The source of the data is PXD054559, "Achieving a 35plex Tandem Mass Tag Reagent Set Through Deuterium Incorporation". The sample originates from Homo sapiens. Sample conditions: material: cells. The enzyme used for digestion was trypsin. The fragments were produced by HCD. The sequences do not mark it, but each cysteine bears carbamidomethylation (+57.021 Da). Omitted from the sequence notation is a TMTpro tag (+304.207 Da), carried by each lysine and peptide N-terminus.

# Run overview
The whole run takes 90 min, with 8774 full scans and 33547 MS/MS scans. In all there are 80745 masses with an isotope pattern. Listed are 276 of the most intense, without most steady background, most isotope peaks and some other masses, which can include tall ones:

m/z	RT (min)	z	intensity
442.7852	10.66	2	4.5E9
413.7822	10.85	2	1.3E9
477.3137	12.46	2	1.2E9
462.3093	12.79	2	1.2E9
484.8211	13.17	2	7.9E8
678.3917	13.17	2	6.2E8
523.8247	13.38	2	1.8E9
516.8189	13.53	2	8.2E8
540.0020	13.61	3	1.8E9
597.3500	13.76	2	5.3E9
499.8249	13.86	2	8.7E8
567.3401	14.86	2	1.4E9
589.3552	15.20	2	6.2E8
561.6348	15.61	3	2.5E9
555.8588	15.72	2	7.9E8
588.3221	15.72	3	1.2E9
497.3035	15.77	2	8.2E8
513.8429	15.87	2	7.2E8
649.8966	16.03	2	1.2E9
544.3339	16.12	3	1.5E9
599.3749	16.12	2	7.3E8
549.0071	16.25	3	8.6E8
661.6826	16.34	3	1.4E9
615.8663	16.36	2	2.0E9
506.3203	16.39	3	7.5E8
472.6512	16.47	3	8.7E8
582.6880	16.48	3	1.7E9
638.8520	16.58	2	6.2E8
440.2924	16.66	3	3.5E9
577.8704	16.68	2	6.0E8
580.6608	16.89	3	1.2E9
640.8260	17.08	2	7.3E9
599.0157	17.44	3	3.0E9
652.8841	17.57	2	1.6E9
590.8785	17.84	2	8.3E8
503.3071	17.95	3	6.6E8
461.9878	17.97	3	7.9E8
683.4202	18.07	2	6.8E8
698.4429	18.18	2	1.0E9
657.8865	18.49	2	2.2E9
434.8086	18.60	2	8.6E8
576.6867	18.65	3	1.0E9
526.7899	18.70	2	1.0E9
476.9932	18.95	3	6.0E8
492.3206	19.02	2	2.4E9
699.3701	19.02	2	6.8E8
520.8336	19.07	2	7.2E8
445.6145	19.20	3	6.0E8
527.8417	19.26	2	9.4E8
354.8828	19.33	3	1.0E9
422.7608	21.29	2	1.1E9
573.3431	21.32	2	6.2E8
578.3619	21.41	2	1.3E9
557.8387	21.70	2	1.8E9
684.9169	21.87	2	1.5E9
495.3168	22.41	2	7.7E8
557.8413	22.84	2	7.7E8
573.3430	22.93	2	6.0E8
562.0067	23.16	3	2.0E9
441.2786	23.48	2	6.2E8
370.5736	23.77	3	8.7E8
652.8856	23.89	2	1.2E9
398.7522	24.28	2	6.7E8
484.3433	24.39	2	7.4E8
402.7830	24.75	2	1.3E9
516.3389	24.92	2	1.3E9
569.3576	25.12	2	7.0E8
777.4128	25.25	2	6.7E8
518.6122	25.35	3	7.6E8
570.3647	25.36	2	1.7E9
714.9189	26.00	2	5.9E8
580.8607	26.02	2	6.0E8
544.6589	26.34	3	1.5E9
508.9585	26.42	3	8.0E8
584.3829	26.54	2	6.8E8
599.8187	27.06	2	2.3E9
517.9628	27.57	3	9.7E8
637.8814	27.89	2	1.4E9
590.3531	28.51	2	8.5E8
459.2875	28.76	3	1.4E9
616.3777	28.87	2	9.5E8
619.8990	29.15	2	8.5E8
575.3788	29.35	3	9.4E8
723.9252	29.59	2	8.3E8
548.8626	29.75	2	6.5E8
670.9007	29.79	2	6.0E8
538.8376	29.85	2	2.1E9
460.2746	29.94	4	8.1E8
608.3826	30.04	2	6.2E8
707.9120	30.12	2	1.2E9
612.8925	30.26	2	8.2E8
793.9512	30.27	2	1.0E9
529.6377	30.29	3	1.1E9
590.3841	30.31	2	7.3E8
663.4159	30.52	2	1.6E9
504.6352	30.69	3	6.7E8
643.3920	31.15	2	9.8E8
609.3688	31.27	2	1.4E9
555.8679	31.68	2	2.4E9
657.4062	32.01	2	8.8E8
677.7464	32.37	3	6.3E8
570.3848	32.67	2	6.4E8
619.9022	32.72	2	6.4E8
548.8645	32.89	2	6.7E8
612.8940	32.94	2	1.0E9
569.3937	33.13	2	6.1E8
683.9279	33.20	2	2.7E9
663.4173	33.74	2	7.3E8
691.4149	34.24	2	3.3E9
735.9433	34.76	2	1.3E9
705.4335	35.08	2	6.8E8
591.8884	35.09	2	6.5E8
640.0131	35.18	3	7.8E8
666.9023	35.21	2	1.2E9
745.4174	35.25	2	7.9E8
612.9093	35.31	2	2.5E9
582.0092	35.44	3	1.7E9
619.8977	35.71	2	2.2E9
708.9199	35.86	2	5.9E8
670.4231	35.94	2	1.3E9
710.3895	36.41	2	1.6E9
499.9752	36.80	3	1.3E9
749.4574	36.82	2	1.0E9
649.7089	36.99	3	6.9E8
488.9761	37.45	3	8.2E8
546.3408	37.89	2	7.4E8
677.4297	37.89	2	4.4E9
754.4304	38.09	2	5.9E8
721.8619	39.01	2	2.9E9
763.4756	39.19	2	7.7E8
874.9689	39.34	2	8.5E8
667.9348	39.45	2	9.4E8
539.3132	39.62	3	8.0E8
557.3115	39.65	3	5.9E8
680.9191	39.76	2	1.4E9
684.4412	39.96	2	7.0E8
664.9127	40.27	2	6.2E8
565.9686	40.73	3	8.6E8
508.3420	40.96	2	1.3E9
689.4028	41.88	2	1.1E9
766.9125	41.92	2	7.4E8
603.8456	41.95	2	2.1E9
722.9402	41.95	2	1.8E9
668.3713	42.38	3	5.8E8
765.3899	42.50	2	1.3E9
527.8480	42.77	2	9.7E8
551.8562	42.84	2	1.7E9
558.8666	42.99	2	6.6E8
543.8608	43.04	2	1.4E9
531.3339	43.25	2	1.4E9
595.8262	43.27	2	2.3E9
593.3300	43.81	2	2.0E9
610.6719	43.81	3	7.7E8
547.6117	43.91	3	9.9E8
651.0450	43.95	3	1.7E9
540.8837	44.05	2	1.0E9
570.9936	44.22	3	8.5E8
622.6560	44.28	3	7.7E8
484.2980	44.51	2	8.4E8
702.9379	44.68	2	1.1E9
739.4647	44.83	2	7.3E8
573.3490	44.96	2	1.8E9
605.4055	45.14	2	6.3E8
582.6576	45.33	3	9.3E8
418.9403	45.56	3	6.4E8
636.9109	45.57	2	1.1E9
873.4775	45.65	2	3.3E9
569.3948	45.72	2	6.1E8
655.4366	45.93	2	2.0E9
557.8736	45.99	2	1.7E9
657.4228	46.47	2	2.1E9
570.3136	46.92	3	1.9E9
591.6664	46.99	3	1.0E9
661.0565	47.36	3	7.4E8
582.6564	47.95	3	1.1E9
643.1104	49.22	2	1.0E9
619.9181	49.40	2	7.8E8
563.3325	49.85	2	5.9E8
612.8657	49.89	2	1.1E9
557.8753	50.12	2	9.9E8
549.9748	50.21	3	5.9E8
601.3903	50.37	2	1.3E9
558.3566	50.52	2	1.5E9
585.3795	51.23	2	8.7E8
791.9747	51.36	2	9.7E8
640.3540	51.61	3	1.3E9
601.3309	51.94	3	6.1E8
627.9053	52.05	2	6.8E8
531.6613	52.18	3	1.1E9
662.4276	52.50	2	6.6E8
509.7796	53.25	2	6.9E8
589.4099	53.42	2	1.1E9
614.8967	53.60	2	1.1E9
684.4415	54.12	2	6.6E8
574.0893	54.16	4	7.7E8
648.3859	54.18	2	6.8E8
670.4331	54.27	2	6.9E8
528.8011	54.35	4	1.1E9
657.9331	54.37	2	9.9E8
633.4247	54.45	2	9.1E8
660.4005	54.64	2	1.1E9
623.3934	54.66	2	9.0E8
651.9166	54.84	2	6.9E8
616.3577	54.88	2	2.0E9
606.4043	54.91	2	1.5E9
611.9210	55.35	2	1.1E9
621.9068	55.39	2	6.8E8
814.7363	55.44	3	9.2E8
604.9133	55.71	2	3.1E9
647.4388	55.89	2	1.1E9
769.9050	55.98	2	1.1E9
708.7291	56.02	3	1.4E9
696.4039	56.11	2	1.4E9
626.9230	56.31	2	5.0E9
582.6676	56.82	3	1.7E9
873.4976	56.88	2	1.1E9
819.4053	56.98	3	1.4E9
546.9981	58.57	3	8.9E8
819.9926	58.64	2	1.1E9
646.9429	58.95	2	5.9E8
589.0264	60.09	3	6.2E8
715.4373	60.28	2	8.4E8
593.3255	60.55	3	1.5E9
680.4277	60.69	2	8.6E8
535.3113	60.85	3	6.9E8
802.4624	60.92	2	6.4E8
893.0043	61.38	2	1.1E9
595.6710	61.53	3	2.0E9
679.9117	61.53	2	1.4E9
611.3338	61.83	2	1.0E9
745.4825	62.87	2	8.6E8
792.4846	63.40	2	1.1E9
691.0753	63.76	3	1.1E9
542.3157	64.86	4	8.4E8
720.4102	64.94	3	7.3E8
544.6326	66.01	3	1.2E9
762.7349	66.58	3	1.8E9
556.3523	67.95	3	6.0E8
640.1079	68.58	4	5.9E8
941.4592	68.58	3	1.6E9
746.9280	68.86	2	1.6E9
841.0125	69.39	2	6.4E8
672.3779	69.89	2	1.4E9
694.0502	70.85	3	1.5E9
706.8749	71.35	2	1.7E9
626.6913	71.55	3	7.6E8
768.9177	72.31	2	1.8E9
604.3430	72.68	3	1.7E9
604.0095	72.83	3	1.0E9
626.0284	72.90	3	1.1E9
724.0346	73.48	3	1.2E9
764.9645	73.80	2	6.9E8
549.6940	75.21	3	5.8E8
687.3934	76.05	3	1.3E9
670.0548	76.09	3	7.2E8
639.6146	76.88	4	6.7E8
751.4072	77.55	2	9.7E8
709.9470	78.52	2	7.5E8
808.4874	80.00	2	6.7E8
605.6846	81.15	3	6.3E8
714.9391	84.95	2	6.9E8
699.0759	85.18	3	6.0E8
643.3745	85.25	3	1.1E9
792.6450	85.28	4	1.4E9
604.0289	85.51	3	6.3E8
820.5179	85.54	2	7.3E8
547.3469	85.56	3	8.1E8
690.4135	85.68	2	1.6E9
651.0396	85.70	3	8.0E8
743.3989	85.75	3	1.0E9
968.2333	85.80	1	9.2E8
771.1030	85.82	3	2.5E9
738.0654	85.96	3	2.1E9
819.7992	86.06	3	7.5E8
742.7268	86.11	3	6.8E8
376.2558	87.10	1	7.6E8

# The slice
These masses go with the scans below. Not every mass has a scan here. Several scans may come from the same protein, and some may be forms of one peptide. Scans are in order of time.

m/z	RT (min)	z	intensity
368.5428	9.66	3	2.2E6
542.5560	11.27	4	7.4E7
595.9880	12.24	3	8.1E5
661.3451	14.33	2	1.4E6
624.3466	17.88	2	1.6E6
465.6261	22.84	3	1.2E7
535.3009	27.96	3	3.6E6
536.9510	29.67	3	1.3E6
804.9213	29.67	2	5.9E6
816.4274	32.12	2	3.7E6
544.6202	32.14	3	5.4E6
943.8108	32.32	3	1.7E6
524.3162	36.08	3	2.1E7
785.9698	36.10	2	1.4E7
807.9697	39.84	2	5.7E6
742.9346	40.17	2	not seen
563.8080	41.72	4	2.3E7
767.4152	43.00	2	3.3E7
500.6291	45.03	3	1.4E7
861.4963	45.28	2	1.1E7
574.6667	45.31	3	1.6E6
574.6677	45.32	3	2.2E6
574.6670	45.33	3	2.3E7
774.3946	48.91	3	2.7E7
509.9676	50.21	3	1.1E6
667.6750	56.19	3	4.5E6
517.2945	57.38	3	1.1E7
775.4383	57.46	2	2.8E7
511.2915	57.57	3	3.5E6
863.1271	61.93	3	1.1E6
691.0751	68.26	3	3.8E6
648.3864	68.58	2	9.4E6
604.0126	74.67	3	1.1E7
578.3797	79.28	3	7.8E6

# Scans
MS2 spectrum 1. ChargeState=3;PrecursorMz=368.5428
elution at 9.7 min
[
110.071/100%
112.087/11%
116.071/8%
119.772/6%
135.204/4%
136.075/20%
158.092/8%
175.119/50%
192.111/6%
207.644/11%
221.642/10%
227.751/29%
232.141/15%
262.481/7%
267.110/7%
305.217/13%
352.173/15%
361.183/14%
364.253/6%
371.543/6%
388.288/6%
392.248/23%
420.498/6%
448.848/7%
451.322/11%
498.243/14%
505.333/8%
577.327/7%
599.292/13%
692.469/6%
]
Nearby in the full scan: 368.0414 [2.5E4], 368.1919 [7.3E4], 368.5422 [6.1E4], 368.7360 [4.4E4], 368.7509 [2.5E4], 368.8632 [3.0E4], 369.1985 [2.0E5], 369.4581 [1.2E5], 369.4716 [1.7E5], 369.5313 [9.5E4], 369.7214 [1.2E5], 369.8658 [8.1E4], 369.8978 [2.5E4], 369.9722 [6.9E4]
Suggested sequence: SITHEGR
Match probability: 0.99
Ion assignments: 110.07 = H immonium | 112.09 = R-NH3 immonium | 158.09 = y1-NH3 | 175.12 = y1 | 232.14 = y2 | 267.11 = internal HE | 305.22 = cleaved tag | 361.18 = y3 | 364.25 = a1 | 392.25 = b1 | 498.24 = y4 | 505.33 = b2 | 599.29 = y5

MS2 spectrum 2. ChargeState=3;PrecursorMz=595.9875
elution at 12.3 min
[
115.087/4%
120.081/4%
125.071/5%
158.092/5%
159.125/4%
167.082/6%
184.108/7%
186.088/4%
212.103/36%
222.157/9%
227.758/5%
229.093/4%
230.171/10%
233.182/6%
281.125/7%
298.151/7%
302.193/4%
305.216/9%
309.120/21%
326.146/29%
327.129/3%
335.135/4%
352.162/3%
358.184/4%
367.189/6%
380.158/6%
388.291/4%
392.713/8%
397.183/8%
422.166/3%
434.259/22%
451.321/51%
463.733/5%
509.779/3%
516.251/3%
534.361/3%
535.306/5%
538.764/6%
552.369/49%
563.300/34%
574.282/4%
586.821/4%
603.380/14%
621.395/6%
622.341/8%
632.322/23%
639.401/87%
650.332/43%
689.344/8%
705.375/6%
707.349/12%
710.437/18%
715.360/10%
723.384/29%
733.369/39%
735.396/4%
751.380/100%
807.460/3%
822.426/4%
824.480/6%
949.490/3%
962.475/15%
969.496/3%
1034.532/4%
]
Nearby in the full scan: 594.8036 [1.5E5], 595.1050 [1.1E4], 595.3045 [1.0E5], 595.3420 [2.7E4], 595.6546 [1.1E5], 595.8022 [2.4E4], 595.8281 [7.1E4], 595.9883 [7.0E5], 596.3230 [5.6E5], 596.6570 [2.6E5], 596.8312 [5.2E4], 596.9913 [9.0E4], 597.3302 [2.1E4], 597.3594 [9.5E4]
Suggested sequence: EESTPNNASTK
Match probability: 0.99
Ion assignments: 158.09 = internal NA-CO | 184.11 = internal PN-CO | 186.09 = internal NA | 212.10 = internal PN | 229.09 = internal NN | 305.22 = cleaved tag | 326.15 = internal PNN | 397.18 = internal PNNA | 434.26 = b1 | 451.32 = y1 | 509.78 = y7-NH3(2+) | 534.36 = y2-H2O | 535.31 = a2 | 552.37 = y2 | 563.30 = b2 | 621.40 = y3-H2O | 622.34 = a3 | 632.32 = b3-H2O | 639.40 = y3 | 650.33 = b3 | 710.44 = y4 | 723.38 = a4 | 733.37 = b4-H2O | 751.38 = b4 | 807.46 = y5-NH3 | 824.48 = y5 | 962.48 = b6

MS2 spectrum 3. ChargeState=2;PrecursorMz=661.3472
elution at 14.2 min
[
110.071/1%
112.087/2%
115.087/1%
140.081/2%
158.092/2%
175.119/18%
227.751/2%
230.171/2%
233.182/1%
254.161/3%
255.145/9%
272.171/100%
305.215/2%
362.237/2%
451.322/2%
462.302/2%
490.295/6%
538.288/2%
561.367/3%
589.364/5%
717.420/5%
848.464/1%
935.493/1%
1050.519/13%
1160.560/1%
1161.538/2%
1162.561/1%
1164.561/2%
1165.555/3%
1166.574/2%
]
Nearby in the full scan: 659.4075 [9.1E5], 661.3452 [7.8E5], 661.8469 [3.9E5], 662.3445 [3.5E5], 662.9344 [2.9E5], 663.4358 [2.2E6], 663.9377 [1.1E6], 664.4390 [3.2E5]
Suggested sequence: GQVQMSDPR
Match probability: 0.99
Ion assignments: 112.09 = R-NH3 immonium | 158.09 = y1-NH3 | 175.12 = y1 | 254.16 = y2-H2O | 255.15 = y2-NH3 | 272.17 = y2 | 305.22 = cleaved tag | 362.24 = b1 | 462.30 = a2 | 490.30 = b2 | 561.37 = a3 | 589.36 = b3 | 717.42 = b4 | 848.46 = b5 | 935.49 = b6 | 1050.52 = b7

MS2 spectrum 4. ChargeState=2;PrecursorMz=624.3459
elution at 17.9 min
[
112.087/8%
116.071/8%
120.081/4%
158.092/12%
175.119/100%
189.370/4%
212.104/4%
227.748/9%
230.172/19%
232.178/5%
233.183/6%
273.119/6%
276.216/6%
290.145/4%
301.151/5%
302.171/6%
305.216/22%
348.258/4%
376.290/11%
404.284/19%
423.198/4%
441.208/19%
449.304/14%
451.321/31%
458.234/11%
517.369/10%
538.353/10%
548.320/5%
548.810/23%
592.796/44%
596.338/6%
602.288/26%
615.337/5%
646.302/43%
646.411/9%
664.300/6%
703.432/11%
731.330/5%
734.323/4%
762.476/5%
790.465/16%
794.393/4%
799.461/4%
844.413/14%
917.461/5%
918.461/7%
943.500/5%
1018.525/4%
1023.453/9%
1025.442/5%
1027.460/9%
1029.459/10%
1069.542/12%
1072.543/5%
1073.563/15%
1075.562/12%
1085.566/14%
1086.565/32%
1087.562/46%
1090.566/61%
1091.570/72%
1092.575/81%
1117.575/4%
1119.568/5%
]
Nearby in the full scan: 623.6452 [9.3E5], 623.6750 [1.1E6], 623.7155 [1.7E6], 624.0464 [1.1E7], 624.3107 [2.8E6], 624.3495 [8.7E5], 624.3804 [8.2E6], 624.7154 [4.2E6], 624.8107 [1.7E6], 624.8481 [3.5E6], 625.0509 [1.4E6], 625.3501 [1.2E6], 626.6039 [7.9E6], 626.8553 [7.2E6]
Suggested sequence: VIEGSPADR
Match probability: 0.90
Ion assignments: 112.09 = R-NH3 immonium | 158.09 = y1-NH3 | 175.12 = y1 | 273.12 = y2-NH3 | 290.15 = y2 | 305.22 = cleaved tag | 376.29 = a1 | 404.28 = b1 | 441.21 = y4-NH3 | 458.23 = y4 | 517.37 = b2 | 602.29 = y6 | 615.34 = parent-H2O(2+) | 646.41 = b3 | 703.43 = b4 | 731.33 = y7 | 790.47 = b5 | 844.41 = y8 | 1073.56 = b8

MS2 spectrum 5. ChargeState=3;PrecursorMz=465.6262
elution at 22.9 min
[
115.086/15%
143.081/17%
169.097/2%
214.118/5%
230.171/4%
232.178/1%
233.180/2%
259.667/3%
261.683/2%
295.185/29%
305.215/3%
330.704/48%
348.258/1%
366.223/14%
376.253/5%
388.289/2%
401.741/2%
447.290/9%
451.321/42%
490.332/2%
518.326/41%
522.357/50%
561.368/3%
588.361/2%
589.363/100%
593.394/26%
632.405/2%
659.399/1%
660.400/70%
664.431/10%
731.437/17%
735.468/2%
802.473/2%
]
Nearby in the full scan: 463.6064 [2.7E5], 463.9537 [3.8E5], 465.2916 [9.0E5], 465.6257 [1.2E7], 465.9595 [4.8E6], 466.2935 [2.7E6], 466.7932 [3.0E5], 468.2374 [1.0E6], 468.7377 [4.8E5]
Suggested sequence: AAAAAAAAAK
Match probability: 0.99
Ion assignments: 115.09 = internal AA-CO | 143.08 = internal AA | 214.12 = internal AAA | 261.68 = y2(2+) | 305.22 = cleaved tag | 348.26 = a1 | 376.25 = b1 | 447.29 = b2 | 451.32 = y1 | 490.33 = a3 | 518.33 = b3 | 522.36 = y2 | 561.37 = a4 | 589.36 = b4 | 593.39 = y3 | 632.41 = a5 | 660.40 = b5 | 664.43 = y4 | 731.44 = b6 | 735.47 = y5 | 802.47 = b7

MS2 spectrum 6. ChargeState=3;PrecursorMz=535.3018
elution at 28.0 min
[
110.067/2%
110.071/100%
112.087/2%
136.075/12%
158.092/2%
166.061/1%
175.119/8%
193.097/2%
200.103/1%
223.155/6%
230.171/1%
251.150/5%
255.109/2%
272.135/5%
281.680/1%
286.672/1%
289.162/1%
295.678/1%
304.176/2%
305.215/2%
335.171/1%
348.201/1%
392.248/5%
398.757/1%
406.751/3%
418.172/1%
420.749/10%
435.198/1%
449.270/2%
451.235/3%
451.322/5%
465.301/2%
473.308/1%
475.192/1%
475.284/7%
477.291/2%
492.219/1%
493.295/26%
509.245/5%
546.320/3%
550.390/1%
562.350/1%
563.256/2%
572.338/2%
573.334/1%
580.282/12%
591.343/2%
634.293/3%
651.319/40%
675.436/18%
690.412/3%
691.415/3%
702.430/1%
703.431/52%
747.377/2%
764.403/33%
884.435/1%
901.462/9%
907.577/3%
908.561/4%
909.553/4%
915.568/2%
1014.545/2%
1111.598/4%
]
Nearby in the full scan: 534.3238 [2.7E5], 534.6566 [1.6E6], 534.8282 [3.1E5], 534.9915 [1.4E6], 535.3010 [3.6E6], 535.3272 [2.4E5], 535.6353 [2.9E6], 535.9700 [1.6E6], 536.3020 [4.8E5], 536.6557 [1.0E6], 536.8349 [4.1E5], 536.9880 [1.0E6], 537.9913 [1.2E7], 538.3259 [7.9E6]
Suggested sequence: STPLHLAAGYNR
Match probability: 0.99
Ion assignments: 110.07 = H immonium | 112.09 = R-NH3 immonium | 136.08 = Y immonium | 158.09 = y1-NH3 | 175.12 = y1 | 200.10 = internal AAG | 223.16 = internal LH-CO | 251.15 = internal LH | 272.14 = y2-NH3 | 289.16 = y2 | 305.22 = cleaved tag | 348.20 = internal PLH | 392.25 = b1 | 420.75 = b5(2+) | 435.20 = y3-NH3 | 451.24 = y8(2+) | 465.30 = a2 | 475.28 = b2-H2O | 477.29 = b6(2+) | 492.22 = y4-NH3 | 493.30 = b2 | 509.25 = y4 | 562.35 = a3 | 563.26 = y5-NH3 | 572.34 = b3-H2O | 580.28 = y5 | 634.29 = y6-NH3 | 651.32 = y6 | 675.44 = a4 | 703.43 = b4 | 747.38 = y7-NH3 | 764.40 = y7 | 884.44 = y8-NH3 | 901.46 = y8 | 1014.55 = y9 | 1111.60 = y10

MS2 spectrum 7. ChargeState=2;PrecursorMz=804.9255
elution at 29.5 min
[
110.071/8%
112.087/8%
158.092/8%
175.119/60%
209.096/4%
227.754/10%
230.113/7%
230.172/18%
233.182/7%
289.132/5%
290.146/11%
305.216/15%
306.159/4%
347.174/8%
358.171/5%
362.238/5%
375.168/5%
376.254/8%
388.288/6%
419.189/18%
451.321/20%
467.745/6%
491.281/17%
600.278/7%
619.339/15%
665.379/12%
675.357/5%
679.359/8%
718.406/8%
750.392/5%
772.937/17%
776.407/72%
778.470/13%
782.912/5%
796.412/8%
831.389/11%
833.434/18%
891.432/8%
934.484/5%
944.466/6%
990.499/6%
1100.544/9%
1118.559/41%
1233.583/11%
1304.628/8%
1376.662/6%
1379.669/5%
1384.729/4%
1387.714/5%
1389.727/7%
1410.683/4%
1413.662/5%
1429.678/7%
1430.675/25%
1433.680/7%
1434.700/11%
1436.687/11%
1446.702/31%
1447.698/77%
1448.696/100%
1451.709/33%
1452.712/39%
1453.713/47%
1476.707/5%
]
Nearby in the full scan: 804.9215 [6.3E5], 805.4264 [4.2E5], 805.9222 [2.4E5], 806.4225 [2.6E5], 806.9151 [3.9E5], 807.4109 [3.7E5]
Suggested sequence: ADQVDTQQLMR
Match probability: 0.90
Ion assignments: 112.09 = R-NH3 immonium | 158.09 = y1-NH3 | 175.12 = y1 | 289.13 = y2-NH3 | 305.22 = cleaved tag | 306.16 = y2 | 358.17 = internal TQQ | 376.25 = b1 | 491.28 = b2 | 619.34 = b3 | 675.36 = y5 | 718.41 = b4 | 776.41 = y6 | 796.41 = parent-NH3(2+) | 833.43 = b5 | 891.43 = y7 | 934.48 = b6 | 990.50 = y8 | 1100.54 = y9-H2O | 1118.56 = y9 | 1233.58 = y10 | 1434.70 = b10

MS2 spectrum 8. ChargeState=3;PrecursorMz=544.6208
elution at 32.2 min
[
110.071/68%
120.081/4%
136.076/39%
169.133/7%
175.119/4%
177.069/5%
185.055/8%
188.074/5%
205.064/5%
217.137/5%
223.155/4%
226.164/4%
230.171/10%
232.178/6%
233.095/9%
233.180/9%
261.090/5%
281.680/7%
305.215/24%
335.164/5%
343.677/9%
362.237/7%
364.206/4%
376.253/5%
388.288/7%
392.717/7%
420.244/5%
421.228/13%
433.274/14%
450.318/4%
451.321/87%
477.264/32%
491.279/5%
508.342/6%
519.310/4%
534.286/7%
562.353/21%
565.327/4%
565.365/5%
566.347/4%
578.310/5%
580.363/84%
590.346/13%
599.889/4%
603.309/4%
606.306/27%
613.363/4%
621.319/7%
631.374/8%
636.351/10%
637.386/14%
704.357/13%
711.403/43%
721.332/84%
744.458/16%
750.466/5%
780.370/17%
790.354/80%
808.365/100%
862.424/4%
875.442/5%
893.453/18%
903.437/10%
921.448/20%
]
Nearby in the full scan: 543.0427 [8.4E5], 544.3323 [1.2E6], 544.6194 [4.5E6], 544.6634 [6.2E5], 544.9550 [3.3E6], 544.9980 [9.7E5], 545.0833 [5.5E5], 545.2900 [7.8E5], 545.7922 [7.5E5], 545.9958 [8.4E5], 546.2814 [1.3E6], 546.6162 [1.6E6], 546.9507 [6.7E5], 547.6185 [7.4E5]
Suggested sequence: GDEDSLMEK
Match probability: 0.99
Ion assignments: 226.16 = y1(2+) | 233.10 = internal ME-CO | 261.09 = internal ME | 281.68 = y2-H2O(2+) | 305.22 = cleaved tag | 362.24 = b1 | 451.32 = y1 | 477.26 = b2 | 562.35 = y2-H2O | 578.31 = a3 | 580.36 = y2 | 606.31 = b3 | 711.40 = y3 | 721.33 = b4 | 780.37 = a5 | 790.35 = b5-H2O | 808.37 = b5 | 893.45 = a6 | 903.44 = b6-H2O | 921.45 = b6

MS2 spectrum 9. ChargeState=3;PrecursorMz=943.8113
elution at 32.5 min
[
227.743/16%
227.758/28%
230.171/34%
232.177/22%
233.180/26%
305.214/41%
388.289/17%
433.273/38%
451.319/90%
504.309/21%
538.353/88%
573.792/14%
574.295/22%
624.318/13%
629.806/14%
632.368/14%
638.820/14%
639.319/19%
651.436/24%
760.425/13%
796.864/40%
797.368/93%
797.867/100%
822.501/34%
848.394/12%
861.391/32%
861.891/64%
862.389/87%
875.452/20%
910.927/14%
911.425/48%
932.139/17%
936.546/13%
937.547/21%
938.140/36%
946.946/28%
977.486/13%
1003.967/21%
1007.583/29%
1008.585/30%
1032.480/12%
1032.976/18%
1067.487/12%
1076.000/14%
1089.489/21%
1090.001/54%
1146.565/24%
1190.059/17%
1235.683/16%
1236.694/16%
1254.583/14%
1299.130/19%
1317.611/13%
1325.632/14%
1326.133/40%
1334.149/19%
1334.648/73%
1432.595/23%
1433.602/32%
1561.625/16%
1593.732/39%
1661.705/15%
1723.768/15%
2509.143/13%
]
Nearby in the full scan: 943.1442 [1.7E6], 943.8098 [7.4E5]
Suggested sequence: QAQQDRDEMADEVANGNLSK with an M+2 precursor
Match probability: 0.98
Ion assignments: 305.21 = cleaved tag | 433.27 = b1 | 451.32 = y1 | 504.31 = b2 | 538.35 = y2 | 573.79 = b7(2+) | 574.30 = b7(2+) M+1 | 629.81 = b8-NH3(2+) | 632.37 = b3 | 651.44 = y3 | 760.43 = b4 | 796.86 = b11(2+) | 797.37 = b11(2+) M+1 | 797.87 = b11(2+) M+2 | 822.50 = y5 | 861.39 = b12(2+) | 861.89 = b12(2+) M+1 | 862.39 = b12(2+) M+2 | 875.45 = b5 | 910.93 = b13(2+) | 911.43 = b13(2+) M+1 | 936.55 = y6 | 937.55 = y6 M+1 | 1007.58 = y7 | 1008.59 = y7 M+1 | 1090.00 = y17-NH3(2+) | 1146.57 = b7 | 1235.68 = y9 | 1236.69 = y9 M+1

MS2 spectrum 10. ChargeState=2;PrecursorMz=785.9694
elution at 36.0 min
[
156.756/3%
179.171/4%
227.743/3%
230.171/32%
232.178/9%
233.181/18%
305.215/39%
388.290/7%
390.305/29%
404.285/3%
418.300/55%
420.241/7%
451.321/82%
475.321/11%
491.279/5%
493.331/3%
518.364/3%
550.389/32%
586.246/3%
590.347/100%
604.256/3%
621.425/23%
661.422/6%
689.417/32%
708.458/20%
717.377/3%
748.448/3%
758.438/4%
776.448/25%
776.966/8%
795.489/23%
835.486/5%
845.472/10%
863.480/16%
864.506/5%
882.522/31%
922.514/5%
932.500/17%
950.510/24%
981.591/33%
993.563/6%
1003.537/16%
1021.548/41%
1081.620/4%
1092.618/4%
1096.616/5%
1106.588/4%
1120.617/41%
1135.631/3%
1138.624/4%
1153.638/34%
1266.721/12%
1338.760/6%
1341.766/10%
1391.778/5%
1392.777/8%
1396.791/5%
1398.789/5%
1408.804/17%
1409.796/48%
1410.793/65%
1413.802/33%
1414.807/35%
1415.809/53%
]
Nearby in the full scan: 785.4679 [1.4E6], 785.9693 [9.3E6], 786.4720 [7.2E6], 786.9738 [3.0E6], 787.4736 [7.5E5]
Suggested sequence: IGDVSSSAVK
Match probability: 0.99
Ion assignments: 305.22 = cleaved tag | 390.31 = a1 | 418.30 = b1 | 451.32 = y1 | 475.32 = b2 | 550.39 = y2 | 590.35 = b3 | 621.43 = y3 | 661.42 = a4 | 689.42 = b4 | 708.46 = y4 | 748.45 = a5 | 758.44 = b5-H2O | 776.45 = b5 | 776.97 = parent-H2O(2+) | 795.49 = y5 | 835.49 = a6 | 845.47 = b6-H2O | 863.48 = b6 | 864.51 = y6-H2O | 882.52 = y6 | 922.51 = a7 | 932.50 = b7-H2O | 950.51 = b7 | 981.59 = y7 | 1003.54 = b8-H2O | 1021.55 = b8 | 1092.62 = a9 | 1096.62 = y8 | 1120.62 = b9 | 1135.63 = y9-H2O | 1153.64 = y9

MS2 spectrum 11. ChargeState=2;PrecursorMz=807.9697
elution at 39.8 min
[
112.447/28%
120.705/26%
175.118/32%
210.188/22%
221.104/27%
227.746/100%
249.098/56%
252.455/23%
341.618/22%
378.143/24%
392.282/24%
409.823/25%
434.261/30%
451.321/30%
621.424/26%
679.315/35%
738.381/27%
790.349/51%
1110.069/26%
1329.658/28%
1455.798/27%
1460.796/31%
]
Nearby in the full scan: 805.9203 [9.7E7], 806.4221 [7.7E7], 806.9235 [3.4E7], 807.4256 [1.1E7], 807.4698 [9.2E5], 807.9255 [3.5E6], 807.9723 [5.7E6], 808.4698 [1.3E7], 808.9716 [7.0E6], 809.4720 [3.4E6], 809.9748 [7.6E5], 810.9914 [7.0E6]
Suggested sequence: none found

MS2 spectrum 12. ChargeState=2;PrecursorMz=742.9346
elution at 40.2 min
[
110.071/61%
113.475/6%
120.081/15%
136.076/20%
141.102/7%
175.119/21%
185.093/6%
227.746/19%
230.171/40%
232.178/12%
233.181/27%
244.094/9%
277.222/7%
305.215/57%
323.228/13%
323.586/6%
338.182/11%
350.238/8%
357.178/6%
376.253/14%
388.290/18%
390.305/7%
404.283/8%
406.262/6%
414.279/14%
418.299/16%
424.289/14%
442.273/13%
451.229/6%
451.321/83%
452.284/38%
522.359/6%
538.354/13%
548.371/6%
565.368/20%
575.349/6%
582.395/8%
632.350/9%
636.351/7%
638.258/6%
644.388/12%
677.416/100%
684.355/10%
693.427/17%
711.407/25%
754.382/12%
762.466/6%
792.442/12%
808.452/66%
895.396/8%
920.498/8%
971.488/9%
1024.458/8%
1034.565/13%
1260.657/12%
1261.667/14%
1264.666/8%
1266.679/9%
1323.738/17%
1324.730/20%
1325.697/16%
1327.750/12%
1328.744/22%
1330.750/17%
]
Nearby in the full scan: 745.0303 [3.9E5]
Suggested sequence: FIQDPEK
Match probability: 0.95
Ion assignments: 120.08 = F immonium | 305.22 = cleaved tag | 357.18 = internal IQD | 424.29 = a1 | 451.32 = y1 | 452.28 = b1 | 565.37 = b2 | 677.42 = y3 | 693.43 = b3 | 792.44 = y4 | 808.45 = b4 | 920.50 = y5

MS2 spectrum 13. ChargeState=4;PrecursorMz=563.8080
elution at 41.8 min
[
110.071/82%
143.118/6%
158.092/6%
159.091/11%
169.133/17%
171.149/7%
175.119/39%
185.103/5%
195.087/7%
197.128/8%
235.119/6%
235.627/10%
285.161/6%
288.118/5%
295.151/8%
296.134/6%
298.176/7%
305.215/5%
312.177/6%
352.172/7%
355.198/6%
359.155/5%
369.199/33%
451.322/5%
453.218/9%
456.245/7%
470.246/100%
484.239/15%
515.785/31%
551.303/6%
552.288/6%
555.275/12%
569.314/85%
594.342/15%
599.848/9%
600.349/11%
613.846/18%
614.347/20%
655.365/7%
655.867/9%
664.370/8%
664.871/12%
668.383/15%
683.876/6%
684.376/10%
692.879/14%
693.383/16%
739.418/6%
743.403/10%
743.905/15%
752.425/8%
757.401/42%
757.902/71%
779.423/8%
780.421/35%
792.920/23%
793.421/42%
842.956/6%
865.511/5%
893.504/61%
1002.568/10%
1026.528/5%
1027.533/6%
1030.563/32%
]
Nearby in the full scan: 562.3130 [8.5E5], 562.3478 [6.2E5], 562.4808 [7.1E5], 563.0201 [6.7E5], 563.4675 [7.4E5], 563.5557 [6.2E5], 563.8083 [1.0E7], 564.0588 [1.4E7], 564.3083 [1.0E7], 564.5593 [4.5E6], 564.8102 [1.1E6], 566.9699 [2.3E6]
Suggested sequence: STTWLHPVTGEAVVTGHR
Match probability: 0.99
Ion assignments: 110.07 = H immonium | 158.09 = y1-NH3 | 159.09 = W immonium | 169.13 = internal PV-CO | 175.12 = y1 | 185.10 = y3(2+) | 195.09 = internal GH | 197.13 = internal PV | 235.12 = internal HP | 235.63 = y4(2+) | 285.16 = y5(2+) | 288.12 = internal TGE | 295.15 = y2-NH3 | 296.13 = internal TGH | 298.18 = internal PVT | 305.22 = cleaved tag | 312.18 = y2 | 352.17 = y3-NH3 | 355.20 = internal PVTG | 359.16 = internal TGEA | 369.20 = y3 | 453.22 = y4-NH3 | 470.25 = y4 | 484.24 = internal PVTGE | 515.79 = b6(2+) | 551.30 = y5-H2O | 552.29 = y5-NH3 | 555.28 = internal PVTGEA | 569.31 = y5 | 594.34 = b3 | 613.85 = b8(2+) | 614.35 = b8(2+) M+1 | 655.37 = b9-H2O(2+) | 655.87 = b9-H2O(2+) M+1 | 664.37 = b9(2+) | 664.87 = b9(2+) M+1 | 668.38 = y6 | 683.88 = b10-H2O(2+) | 692.88 = b10(2+) | 693.38 = b10(2+) M+1 | 739.42 = y7 | 752.43 = a4 | 757.40 = b11(2+) | 757.90 = b11(2+) M+1 | 780.42 = b4 | 792.92 = b12(2+) | 793.42 = b12(2+) M+1 | 865.51 = a5 | 893.50 = b5 | 1002.57 = a6 | 1026.53 = y10 | 1027.53 = y10 M+1 | 1030.56 = b6

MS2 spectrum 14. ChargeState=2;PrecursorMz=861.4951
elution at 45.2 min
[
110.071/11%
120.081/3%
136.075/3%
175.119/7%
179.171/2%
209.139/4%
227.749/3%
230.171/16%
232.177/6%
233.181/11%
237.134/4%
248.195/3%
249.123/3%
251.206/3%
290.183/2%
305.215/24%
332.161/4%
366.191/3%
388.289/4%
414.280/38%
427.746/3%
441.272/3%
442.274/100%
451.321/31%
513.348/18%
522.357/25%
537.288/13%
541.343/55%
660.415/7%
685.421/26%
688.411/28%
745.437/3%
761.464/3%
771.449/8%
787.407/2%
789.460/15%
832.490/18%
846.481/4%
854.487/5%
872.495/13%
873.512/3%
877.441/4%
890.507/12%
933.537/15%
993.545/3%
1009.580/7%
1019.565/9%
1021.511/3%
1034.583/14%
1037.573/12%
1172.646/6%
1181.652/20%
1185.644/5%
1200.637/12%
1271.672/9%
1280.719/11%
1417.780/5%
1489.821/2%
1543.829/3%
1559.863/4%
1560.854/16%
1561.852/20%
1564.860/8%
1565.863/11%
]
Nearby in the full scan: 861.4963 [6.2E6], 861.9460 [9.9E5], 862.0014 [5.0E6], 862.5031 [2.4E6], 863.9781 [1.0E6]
Suggested sequence: HVFTTFYAK
Match probability: 0.99
Ion assignments: 110.07 = H immonium | 120.08 = F immonium | 136.08 = Y immonium | 249.12 = internal FT | 305.22 = cleaved tag | 414.28 = a1 | 442.27 = b1 | 451.32 = y1 | 513.35 = a2 | 522.36 = y2 | 541.34 = b2 | 660.42 = a3 | 685.42 = y3 | 688.41 = b3 | 761.46 = a4 | 771.45 = b4-H2O | 789.46 = b4 | 832.49 = y4 | 872.50 = b5-H2O | 890.51 = b5 | 933.54 = y5 | 1009.58 = a6 | 1019.57 = b6-H2O | 1034.58 = y6 | 1037.57 = b6 | 1172.65 = a7 | 1181.65 = y7 | 1200.64 = b7 | 1271.67 = b8 | 1280.72 = y8

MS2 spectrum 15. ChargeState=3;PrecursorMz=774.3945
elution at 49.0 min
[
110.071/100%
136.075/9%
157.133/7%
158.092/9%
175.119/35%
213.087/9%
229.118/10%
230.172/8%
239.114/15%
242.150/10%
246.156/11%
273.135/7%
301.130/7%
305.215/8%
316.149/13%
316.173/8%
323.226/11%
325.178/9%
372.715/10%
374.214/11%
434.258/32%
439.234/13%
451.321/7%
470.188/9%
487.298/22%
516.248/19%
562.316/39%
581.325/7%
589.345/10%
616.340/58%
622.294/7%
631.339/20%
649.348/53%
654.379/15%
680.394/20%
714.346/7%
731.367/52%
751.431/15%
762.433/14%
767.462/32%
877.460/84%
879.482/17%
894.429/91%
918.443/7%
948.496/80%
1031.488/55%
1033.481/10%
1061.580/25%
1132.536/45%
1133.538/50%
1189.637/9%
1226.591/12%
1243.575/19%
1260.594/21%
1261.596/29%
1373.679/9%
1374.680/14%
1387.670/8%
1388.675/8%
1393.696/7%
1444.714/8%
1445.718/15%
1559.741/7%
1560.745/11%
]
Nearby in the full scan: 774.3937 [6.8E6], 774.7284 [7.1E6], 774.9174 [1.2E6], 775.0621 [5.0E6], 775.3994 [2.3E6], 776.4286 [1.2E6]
Suggested sequence: EQSLDALQTHYDELQAR
Match probability: 0.99
Ion assignments: 110.07 = H immonium | 136.08 = Y immonium | 158.09 = y1-NH3 | 175.12 = y1 | 229.12 = internal LD | 239.11 = internal TH | 242.15 = internal LQ | 246.16 = y2 | 273.14 = internal HY-CO | 301.13 = internal HY | 305.22 = cleaved tag | 316.15 = internal SLD | 374.21 = y3 | 434.26 = b1 | 487.30 = y4 | 516.25 = y8(2+) | 562.32 = b2 | 616.34 = y5 | 622.29 = y10-NH3(2+) | 631.34 = b3-H2O | 649.35 = b3 | 714.35 = y6-NH3 | 731.37 = y6 | 762.43 = b4 | 877.46 = b5 | 894.43 = y7 | 948.50 = b6 | 1031.49 = y8 | 1061.58 = b7 | 1132.54 = y9 | 1133.54 = y9 M+1 | 1189.64 = b8 | 1243.58 = y10-NH3 | 1260.59 = y10 | 1261.60 = y10 M+1 | 1373.68 = y11 | 1374.68 = y11 M+1 | 1444.71 = y12 | 1559.74 = y13 | 1560.75 = y13 M+1

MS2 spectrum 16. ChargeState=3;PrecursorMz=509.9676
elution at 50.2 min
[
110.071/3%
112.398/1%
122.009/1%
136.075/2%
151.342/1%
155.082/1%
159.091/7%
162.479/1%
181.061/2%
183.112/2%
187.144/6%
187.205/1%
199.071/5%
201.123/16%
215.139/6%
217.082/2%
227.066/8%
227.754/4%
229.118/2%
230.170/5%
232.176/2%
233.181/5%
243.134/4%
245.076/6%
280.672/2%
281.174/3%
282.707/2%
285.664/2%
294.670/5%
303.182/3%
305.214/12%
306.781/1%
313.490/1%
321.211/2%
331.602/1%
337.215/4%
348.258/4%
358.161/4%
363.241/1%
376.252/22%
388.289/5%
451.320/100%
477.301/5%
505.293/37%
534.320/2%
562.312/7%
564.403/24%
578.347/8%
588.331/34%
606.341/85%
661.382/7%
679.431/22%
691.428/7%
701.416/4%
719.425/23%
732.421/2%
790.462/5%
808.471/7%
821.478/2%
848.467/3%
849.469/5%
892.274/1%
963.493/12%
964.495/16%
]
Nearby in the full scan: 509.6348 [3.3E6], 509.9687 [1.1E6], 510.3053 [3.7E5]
Suggested sequence: AETLEDLK with an M+1 precursor
Match probability: 0.99
Ion assignments: 187.14 = internal TL-CO | 201.12 = internal DL-CO | 215.14 = internal TL | 217.08 = internal ED-CO | 227.07 = internal ED-H2O | 229.12 = internal DL | 243.13 = internal LE | 245.08 = internal ED | 282.71 = y2(2+) | 305.21 = cleaved tag | 348.26 = a1 | 358.16 = internal LED | 376.25 = b1 | 451.32 = y1 | 477.30 = a2 | 505.29 = b2 | 564.40 = y2 | 578.35 = a3 | 588.33 = b3-H2O | 606.34 = b3 | 679.43 = y3 | 691.43 = a4 | 701.42 = b4-H2O | 719.43 = b4 | 790.46 = y4-H2O | 808.47 = y4 | 848.47 = b5 | 849.47 = b5 M+1 | 963.49 = b6 | 964.50 = b6 M+1

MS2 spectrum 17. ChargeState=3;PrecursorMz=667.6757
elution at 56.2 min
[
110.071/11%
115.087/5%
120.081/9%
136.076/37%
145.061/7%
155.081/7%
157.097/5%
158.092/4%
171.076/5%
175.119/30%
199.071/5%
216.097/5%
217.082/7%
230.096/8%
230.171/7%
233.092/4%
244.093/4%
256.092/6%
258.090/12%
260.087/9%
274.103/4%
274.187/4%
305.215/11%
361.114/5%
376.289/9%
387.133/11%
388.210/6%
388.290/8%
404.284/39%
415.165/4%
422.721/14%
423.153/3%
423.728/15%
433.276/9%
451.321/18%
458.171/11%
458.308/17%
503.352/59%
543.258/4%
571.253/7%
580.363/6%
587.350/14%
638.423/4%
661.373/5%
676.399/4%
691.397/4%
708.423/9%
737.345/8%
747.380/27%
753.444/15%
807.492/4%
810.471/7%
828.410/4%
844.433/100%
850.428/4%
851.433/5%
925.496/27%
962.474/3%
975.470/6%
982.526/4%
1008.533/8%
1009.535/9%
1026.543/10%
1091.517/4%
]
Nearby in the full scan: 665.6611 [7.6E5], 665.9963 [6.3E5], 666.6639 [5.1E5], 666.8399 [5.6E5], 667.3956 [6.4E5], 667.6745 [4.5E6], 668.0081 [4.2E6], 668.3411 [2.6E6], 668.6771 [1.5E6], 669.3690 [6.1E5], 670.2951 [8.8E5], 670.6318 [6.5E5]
Suggested sequence: VVYSGDTMPCEALVR
Match probability: 0.99
Ion assignments: 136.08 = Y immonium | 145.06 = internal SG | 158.09 = y1-NH3 | 175.12 = y1 | 199.07 = internal DT-H2O | 217.08 = internal DT | 230.10 = internal PC-CO | 256.09 = internal GDT-H2O | 258.09 = internal PC | 260.09 = internal SGD | 274.10 = internal GDT | 274.19 = y2 | 305.22 = cleaved tag | 361.11 = internal CEA | 376.29 = a1 | 387.13 = internal PCE | 404.28 = b1 | 422.72 = y7(2+) | 423.15 = internal YSGD | 458.17 = internal PCEA | 458.31 = y4 | 503.35 = b2 | 571.25 = internal PCEAL | 587.35 = y5 | 638.42 = a3 | 747.38 = y6 | 753.44 = b4 | 810.47 = b5 | 844.43 = y7 | 925.50 = b6 | 975.47 = y8 | 1008.53 = b7-H2O | 1009.54 = b7-H2O M+1 | 1026.54 = b7

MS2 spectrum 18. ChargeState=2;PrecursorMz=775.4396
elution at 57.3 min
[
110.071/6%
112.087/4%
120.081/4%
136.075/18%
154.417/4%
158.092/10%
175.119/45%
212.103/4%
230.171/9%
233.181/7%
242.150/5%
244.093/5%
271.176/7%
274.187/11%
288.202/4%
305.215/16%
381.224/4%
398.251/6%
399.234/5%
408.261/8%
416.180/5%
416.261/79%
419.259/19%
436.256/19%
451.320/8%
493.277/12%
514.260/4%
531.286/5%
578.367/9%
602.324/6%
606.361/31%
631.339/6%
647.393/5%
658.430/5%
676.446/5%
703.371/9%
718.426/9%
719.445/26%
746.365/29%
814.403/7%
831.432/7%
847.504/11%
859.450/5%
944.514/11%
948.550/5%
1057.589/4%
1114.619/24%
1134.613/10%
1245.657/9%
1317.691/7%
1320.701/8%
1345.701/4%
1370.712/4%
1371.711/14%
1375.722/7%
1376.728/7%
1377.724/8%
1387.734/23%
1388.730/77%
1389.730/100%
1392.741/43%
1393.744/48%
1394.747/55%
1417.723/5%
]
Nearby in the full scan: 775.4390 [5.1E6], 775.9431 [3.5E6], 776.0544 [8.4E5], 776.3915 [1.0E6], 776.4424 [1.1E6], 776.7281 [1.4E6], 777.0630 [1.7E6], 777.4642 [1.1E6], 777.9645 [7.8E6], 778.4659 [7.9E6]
Suggested sequence: MGLIQTADQLR
Match probability: 0.99
Ion assignments: 112.09 = R-NH3 immonium | 158.09 = y1-NH3 | 175.12 = y1 | 271.18 = y2-NH3 | 288.20 = y2 | 305.22 = cleaved tag | 398.25 = y3-H2O | 399.23 = y3-NH3 | 408.26 = a1 | 416.18 = internal QTAD | 416.26 = y3 | 436.26 = b1 | 493.28 = b2 | 514.26 = y4-NH3 | 531.29 = y4 | 578.37 = a3 | 602.32 = y5 | 606.36 = b3 | 703.37 = y6 | 719.45 = b4 | 814.40 = y7-NH3 | 831.43 = y7 | 847.50 = b5 | 944.51 = y8 | 948.55 = b6 | 1057.59 = y9 | 1114.62 = y10 | 1134.61 = b8 | 1245.66 = b9-NH3

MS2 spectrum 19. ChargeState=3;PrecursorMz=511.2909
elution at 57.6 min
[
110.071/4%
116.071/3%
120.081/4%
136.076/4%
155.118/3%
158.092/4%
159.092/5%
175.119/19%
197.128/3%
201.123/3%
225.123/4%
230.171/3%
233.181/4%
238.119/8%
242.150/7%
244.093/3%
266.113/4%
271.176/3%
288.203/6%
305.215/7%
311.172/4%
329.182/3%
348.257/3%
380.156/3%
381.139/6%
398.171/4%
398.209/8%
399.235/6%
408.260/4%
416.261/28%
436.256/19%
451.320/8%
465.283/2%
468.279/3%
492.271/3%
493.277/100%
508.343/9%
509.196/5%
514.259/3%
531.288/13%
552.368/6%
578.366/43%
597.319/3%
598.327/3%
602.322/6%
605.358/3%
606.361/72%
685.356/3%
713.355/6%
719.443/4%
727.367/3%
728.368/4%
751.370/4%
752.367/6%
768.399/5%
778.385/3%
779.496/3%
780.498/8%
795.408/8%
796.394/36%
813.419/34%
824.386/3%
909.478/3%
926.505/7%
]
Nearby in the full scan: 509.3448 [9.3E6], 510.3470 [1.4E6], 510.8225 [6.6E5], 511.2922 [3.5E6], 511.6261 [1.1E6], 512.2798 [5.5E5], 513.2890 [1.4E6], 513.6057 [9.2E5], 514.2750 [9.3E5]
Against scan 18, the neutral mass is about 18.01 Da lighter. The peaks in common include scan 18's b2, b3, b4, y1, y2, y3, y4 and y5. Moved by the same mass: scan 18's y6 to 685.36, y7 to 813.42, y8 to 926.51.
Suggested sequence: MGLIQT(-18.01)ADQLR
Match probability: 0.90
Ion assignments: 158.09 = y1-NH3 | 175.12 = y1 | 242.15 = internal IQ | 244.09 = internal DQ | 271.18 = y2-NH3 | 288.20 = y2 | 305.22 = cleaved tag | 398.21 = y7-H2O(2+) | 399.24 = y3-NH3 | 408.26 = a1 | 416.26 = y3 | 436.26 = b1 | 465.28 = a2 | 493.28 = b2 | 514.26 = y4-NH3 | 531.29 = y4 | 578.37 = a3 | 602.32 = y5 | 606.36 = b3 | 685.36 = y6 | 719.44 = b4 | 795.41 = y7-H2O | 796.39 = y7-NH3 | 813.42 = y7 | 909.48 = y8-NH3 | 926.51 = y8

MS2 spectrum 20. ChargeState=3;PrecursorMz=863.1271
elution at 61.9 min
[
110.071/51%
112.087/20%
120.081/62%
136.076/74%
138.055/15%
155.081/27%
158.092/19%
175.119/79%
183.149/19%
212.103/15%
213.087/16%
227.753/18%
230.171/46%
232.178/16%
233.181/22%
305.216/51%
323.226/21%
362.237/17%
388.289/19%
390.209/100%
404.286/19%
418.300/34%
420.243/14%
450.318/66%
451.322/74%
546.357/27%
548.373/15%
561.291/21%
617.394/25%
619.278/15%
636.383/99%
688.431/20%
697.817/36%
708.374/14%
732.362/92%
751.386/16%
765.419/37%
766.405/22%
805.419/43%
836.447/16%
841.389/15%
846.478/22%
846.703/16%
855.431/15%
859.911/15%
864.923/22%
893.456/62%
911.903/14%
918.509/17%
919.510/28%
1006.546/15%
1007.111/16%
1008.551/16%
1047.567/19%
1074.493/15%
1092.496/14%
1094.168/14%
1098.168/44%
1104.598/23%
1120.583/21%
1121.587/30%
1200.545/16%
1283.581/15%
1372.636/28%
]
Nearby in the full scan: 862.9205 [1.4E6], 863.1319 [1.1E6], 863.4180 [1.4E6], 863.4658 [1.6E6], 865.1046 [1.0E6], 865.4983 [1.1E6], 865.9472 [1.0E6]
Suggested sequence: GPMTGGIQGPGPINIGAGGPPQGPR
Match probability: 0.90
Ion assignments: 112.09 = R-NH3 immonium | 158.09 = y1-NH3 | 175.12 = y1 | 305.22 = cleaved tag | 362.24 = b1 | 708.37 = y7 | 805.42 = b6 | 836.45 = y9 | 893.46 = y10 | 918.51 = b7 | 1006.55 = y11 | 1120.58 = y12

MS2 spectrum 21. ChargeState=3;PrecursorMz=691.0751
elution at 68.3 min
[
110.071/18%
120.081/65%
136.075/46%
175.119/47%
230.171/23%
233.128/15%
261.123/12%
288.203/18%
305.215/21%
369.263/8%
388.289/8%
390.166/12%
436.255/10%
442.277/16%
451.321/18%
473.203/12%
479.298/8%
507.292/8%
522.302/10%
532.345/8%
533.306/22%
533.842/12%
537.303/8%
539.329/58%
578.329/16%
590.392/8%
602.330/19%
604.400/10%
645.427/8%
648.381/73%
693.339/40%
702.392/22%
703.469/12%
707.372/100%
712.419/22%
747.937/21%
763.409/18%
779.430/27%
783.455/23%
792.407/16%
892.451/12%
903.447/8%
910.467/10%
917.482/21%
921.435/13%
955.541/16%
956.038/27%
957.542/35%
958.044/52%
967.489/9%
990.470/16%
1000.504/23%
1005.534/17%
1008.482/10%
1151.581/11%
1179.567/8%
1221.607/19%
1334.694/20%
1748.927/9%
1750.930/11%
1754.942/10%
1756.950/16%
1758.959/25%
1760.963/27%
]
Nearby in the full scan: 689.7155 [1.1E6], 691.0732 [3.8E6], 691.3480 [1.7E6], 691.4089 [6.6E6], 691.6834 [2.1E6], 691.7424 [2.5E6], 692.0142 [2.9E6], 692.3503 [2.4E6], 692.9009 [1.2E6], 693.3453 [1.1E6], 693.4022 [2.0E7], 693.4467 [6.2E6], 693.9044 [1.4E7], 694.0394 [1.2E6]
Suggested sequence: KISEIEDAAFLAR
Match probability: 0.99
Ion assignments: 120.08 = F immonium | 175.12 = y1 | 305.22 = cleaved tag | 369.26 = b1(2+) | 533.84 = b4(2+) | 648.38 = y6 | 712.42 = b7(2+) | 747.94 = b8(2+) | 763.41 = y7 | 783.46 = b9(2+) | 892.45 = y8 | 1005.53 = y9 | 1221.61 = y11 | 1334.69 = y12

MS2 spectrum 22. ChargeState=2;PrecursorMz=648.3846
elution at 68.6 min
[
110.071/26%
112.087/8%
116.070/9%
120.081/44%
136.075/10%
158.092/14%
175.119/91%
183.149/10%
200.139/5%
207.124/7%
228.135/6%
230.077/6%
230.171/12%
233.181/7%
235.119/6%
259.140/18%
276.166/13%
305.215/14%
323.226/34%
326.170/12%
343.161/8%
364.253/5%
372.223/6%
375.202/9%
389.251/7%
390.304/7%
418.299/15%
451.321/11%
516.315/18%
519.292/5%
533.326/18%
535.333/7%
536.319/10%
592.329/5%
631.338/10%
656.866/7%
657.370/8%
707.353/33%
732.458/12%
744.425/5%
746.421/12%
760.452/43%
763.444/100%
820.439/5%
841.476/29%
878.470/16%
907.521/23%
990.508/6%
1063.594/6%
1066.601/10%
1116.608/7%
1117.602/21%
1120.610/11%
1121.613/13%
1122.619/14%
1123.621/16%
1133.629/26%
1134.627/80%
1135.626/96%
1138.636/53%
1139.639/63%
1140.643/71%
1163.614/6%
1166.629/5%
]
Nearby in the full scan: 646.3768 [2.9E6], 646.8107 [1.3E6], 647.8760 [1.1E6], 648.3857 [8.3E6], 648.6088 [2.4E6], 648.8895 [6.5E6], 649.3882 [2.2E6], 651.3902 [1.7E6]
Suggested sequence: LDNIFLTR
Match probability: 0.99
Ion assignments: 112.09 = R-NH3 immonium | 120.08 = F immonium | 158.09 = y1-NH3 | 175.12 = y1 | 259.14 = y2-NH3 | 276.17 = y2 | 305.22 = cleaved tag | 343.16 = internal DNI | 372.22 = y3-NH3 | 375.20 = internal NIF | 389.25 = y3 | 390.30 = a1 | 418.30 = b1 | 519.29 = y4-NH3 | 533.33 = b2 | 536.32 = y4 | 732.46 = a4 | 746.42 = y6-NH3 | 760.45 = b4 | 763.44 = y6 | 878.47 = y7 | 907.52 = b5

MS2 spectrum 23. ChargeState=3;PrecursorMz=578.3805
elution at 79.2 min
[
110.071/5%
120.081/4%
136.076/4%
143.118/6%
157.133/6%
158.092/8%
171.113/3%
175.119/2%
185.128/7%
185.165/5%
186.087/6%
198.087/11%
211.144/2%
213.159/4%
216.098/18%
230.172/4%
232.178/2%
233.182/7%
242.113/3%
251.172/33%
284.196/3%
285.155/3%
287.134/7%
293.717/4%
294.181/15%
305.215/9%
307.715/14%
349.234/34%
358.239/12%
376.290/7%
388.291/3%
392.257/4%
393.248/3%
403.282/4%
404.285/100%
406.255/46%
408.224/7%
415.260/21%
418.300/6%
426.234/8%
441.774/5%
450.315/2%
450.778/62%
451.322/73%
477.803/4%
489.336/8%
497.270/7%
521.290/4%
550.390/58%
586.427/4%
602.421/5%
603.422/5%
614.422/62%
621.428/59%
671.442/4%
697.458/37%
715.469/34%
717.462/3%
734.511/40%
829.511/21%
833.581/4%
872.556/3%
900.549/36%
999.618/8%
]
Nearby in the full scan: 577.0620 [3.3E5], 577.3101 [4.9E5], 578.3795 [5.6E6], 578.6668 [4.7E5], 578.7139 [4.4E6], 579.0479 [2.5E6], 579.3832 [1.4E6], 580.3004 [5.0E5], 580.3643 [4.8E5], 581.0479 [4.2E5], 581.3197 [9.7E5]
Suggested sequence: VPLTNAVLAVK
Match probability: 0.99
Ion assignments: 143.12 = internal AV-CO | 157.13 = internal LA-CO | 158.09 = internal NA-CO | 171.11 = internal AV | 185.13 = internal LA | 185.17 = internal VL-CO | 186.09 = internal NA | 198.09 = internal TN-H2O | 211.14 = internal PL | 213.16 = internal VL | 216.10 = internal TN | 284.20 = internal AVL | 285.16 = internal NAV | 287.13 = internal TNA | 305.22 = cleaved tag | 376.29 = a1 | 404.29 = b1 | 426.23 = internal PLTN | 451.32 = y1 | 497.27 = internal PLTNA | 550.39 = y2 | 586.43 = a3 | 614.42 = b3 | 621.43 = y3 | 697.46 = b4-H2O | 715.47 = b4 | 734.51 = y4 | 829.51 = b5 | 833.58 = y5 | 872.56 = a6 | 900.55 = b6 | 999.62 = b7

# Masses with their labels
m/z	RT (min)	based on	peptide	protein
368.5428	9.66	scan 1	SITHEGR	ELAC2
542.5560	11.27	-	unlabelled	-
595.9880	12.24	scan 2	EESTPNNASTK	UBR2
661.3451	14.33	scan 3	GQVQMSDPR	CSTF2T
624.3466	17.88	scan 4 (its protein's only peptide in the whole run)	VIEGSPADR	MAGI3 (rests on one peptide)
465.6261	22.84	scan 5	AAAAAAAAAK	RPL14 (or a close relative)
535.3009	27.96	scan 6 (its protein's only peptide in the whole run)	STPLHLAAGYNR	TNKS (or a close relative) (rests on one peptide)
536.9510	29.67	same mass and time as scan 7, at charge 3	ADQVDTQQLMR	EHD4
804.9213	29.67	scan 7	ADQVDTQQLMR	EHD4
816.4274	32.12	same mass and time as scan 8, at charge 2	GDEDSLMEK	DNMBP
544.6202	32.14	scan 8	GDEDSLMEK	DNMBP
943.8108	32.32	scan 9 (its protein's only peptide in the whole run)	QAQQDRDEMADEVANGNLSK with an M+2 precursor	MYH14 (rests on one peptide)
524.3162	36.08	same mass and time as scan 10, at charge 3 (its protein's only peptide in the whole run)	IGDVSSSAVK	YTHDF1 (rests on one peptide)
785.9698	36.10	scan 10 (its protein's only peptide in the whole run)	IGDVSSSAVK	YTHDF1 (rests on one peptide)
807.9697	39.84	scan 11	unlabelled	-
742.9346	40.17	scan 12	FIQDPEK	UBR2
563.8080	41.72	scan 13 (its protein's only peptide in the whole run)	STTWLHPVTGEAVVTGHR	PLEKHA5 (rests on one peptide)
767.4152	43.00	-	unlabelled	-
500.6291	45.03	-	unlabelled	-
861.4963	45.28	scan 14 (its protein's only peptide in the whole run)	HVFTTFYAK	TMEM70 (rests on one peptide)
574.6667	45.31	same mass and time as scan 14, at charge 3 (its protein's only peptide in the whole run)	HVFTTFYAK	TMEM70 (rests on one peptide)
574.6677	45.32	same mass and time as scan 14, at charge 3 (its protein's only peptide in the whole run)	HVFTTFYAK	TMEM70 (rests on one peptide)
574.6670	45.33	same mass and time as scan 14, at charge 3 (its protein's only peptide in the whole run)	HVFTTFYAK	TMEM70 (rests on one peptide)
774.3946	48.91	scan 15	EQSLDALQTHYDELQAR	GOLGA3
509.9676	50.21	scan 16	AETLEDLK with an M+1 precursor	DNMBP
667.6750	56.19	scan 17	VVYSGDTMPCEALVR	ELAC2
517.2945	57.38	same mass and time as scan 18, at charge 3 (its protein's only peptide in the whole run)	MGLIQTADQLR	PTPN1 (rests on one peptide)
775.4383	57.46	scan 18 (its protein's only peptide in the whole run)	MGLIQTADQLR	PTPN1 (rests on one peptide)
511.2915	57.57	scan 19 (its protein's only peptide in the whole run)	MGLIQT(-18.01)ADQLR	PTPN1 (rests on one peptide)
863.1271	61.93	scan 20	GPMTGGIQGPGPINIGAGGPPQGPR	CSTF2T
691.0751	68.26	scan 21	KISEIEDAAFLAR	ERLIN2
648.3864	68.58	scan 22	LDNIFLTR	ELAC2
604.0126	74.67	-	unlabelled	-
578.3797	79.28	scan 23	VPLTNAVLAVK	DNMBP

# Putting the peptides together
- Scans 1, 17 and 22: 3 peptides of Zinc phosphodiesterase ELAC protein 2 (ELAC2, Q9BQ52). These scans cover residues 105-112, 283-289 and 661-675 of its 826 residues.
- Scans 2 and 12: 2 peptides of E3 ubiquitin-protein ligase UBR2 (UBR2, Q8IWV8). These scans cover residues 1143-1149 and 1263-1273 of its 1755 residues.
- Scans 3 and 20: 2 peptides of Cleavage stimulation factor subunit 2 tau variant (CSTF2T, Q9H0L4). These scans cover residues 303-311 and 469-493 of its 616 residues.
- Scans 8, 16 and 23: 3 peptides of Dynamin-binding protein (DNMBP, Q6XZF7). These scans cover residues 729-736, 948-958 and 980-988 of its 1577 residues.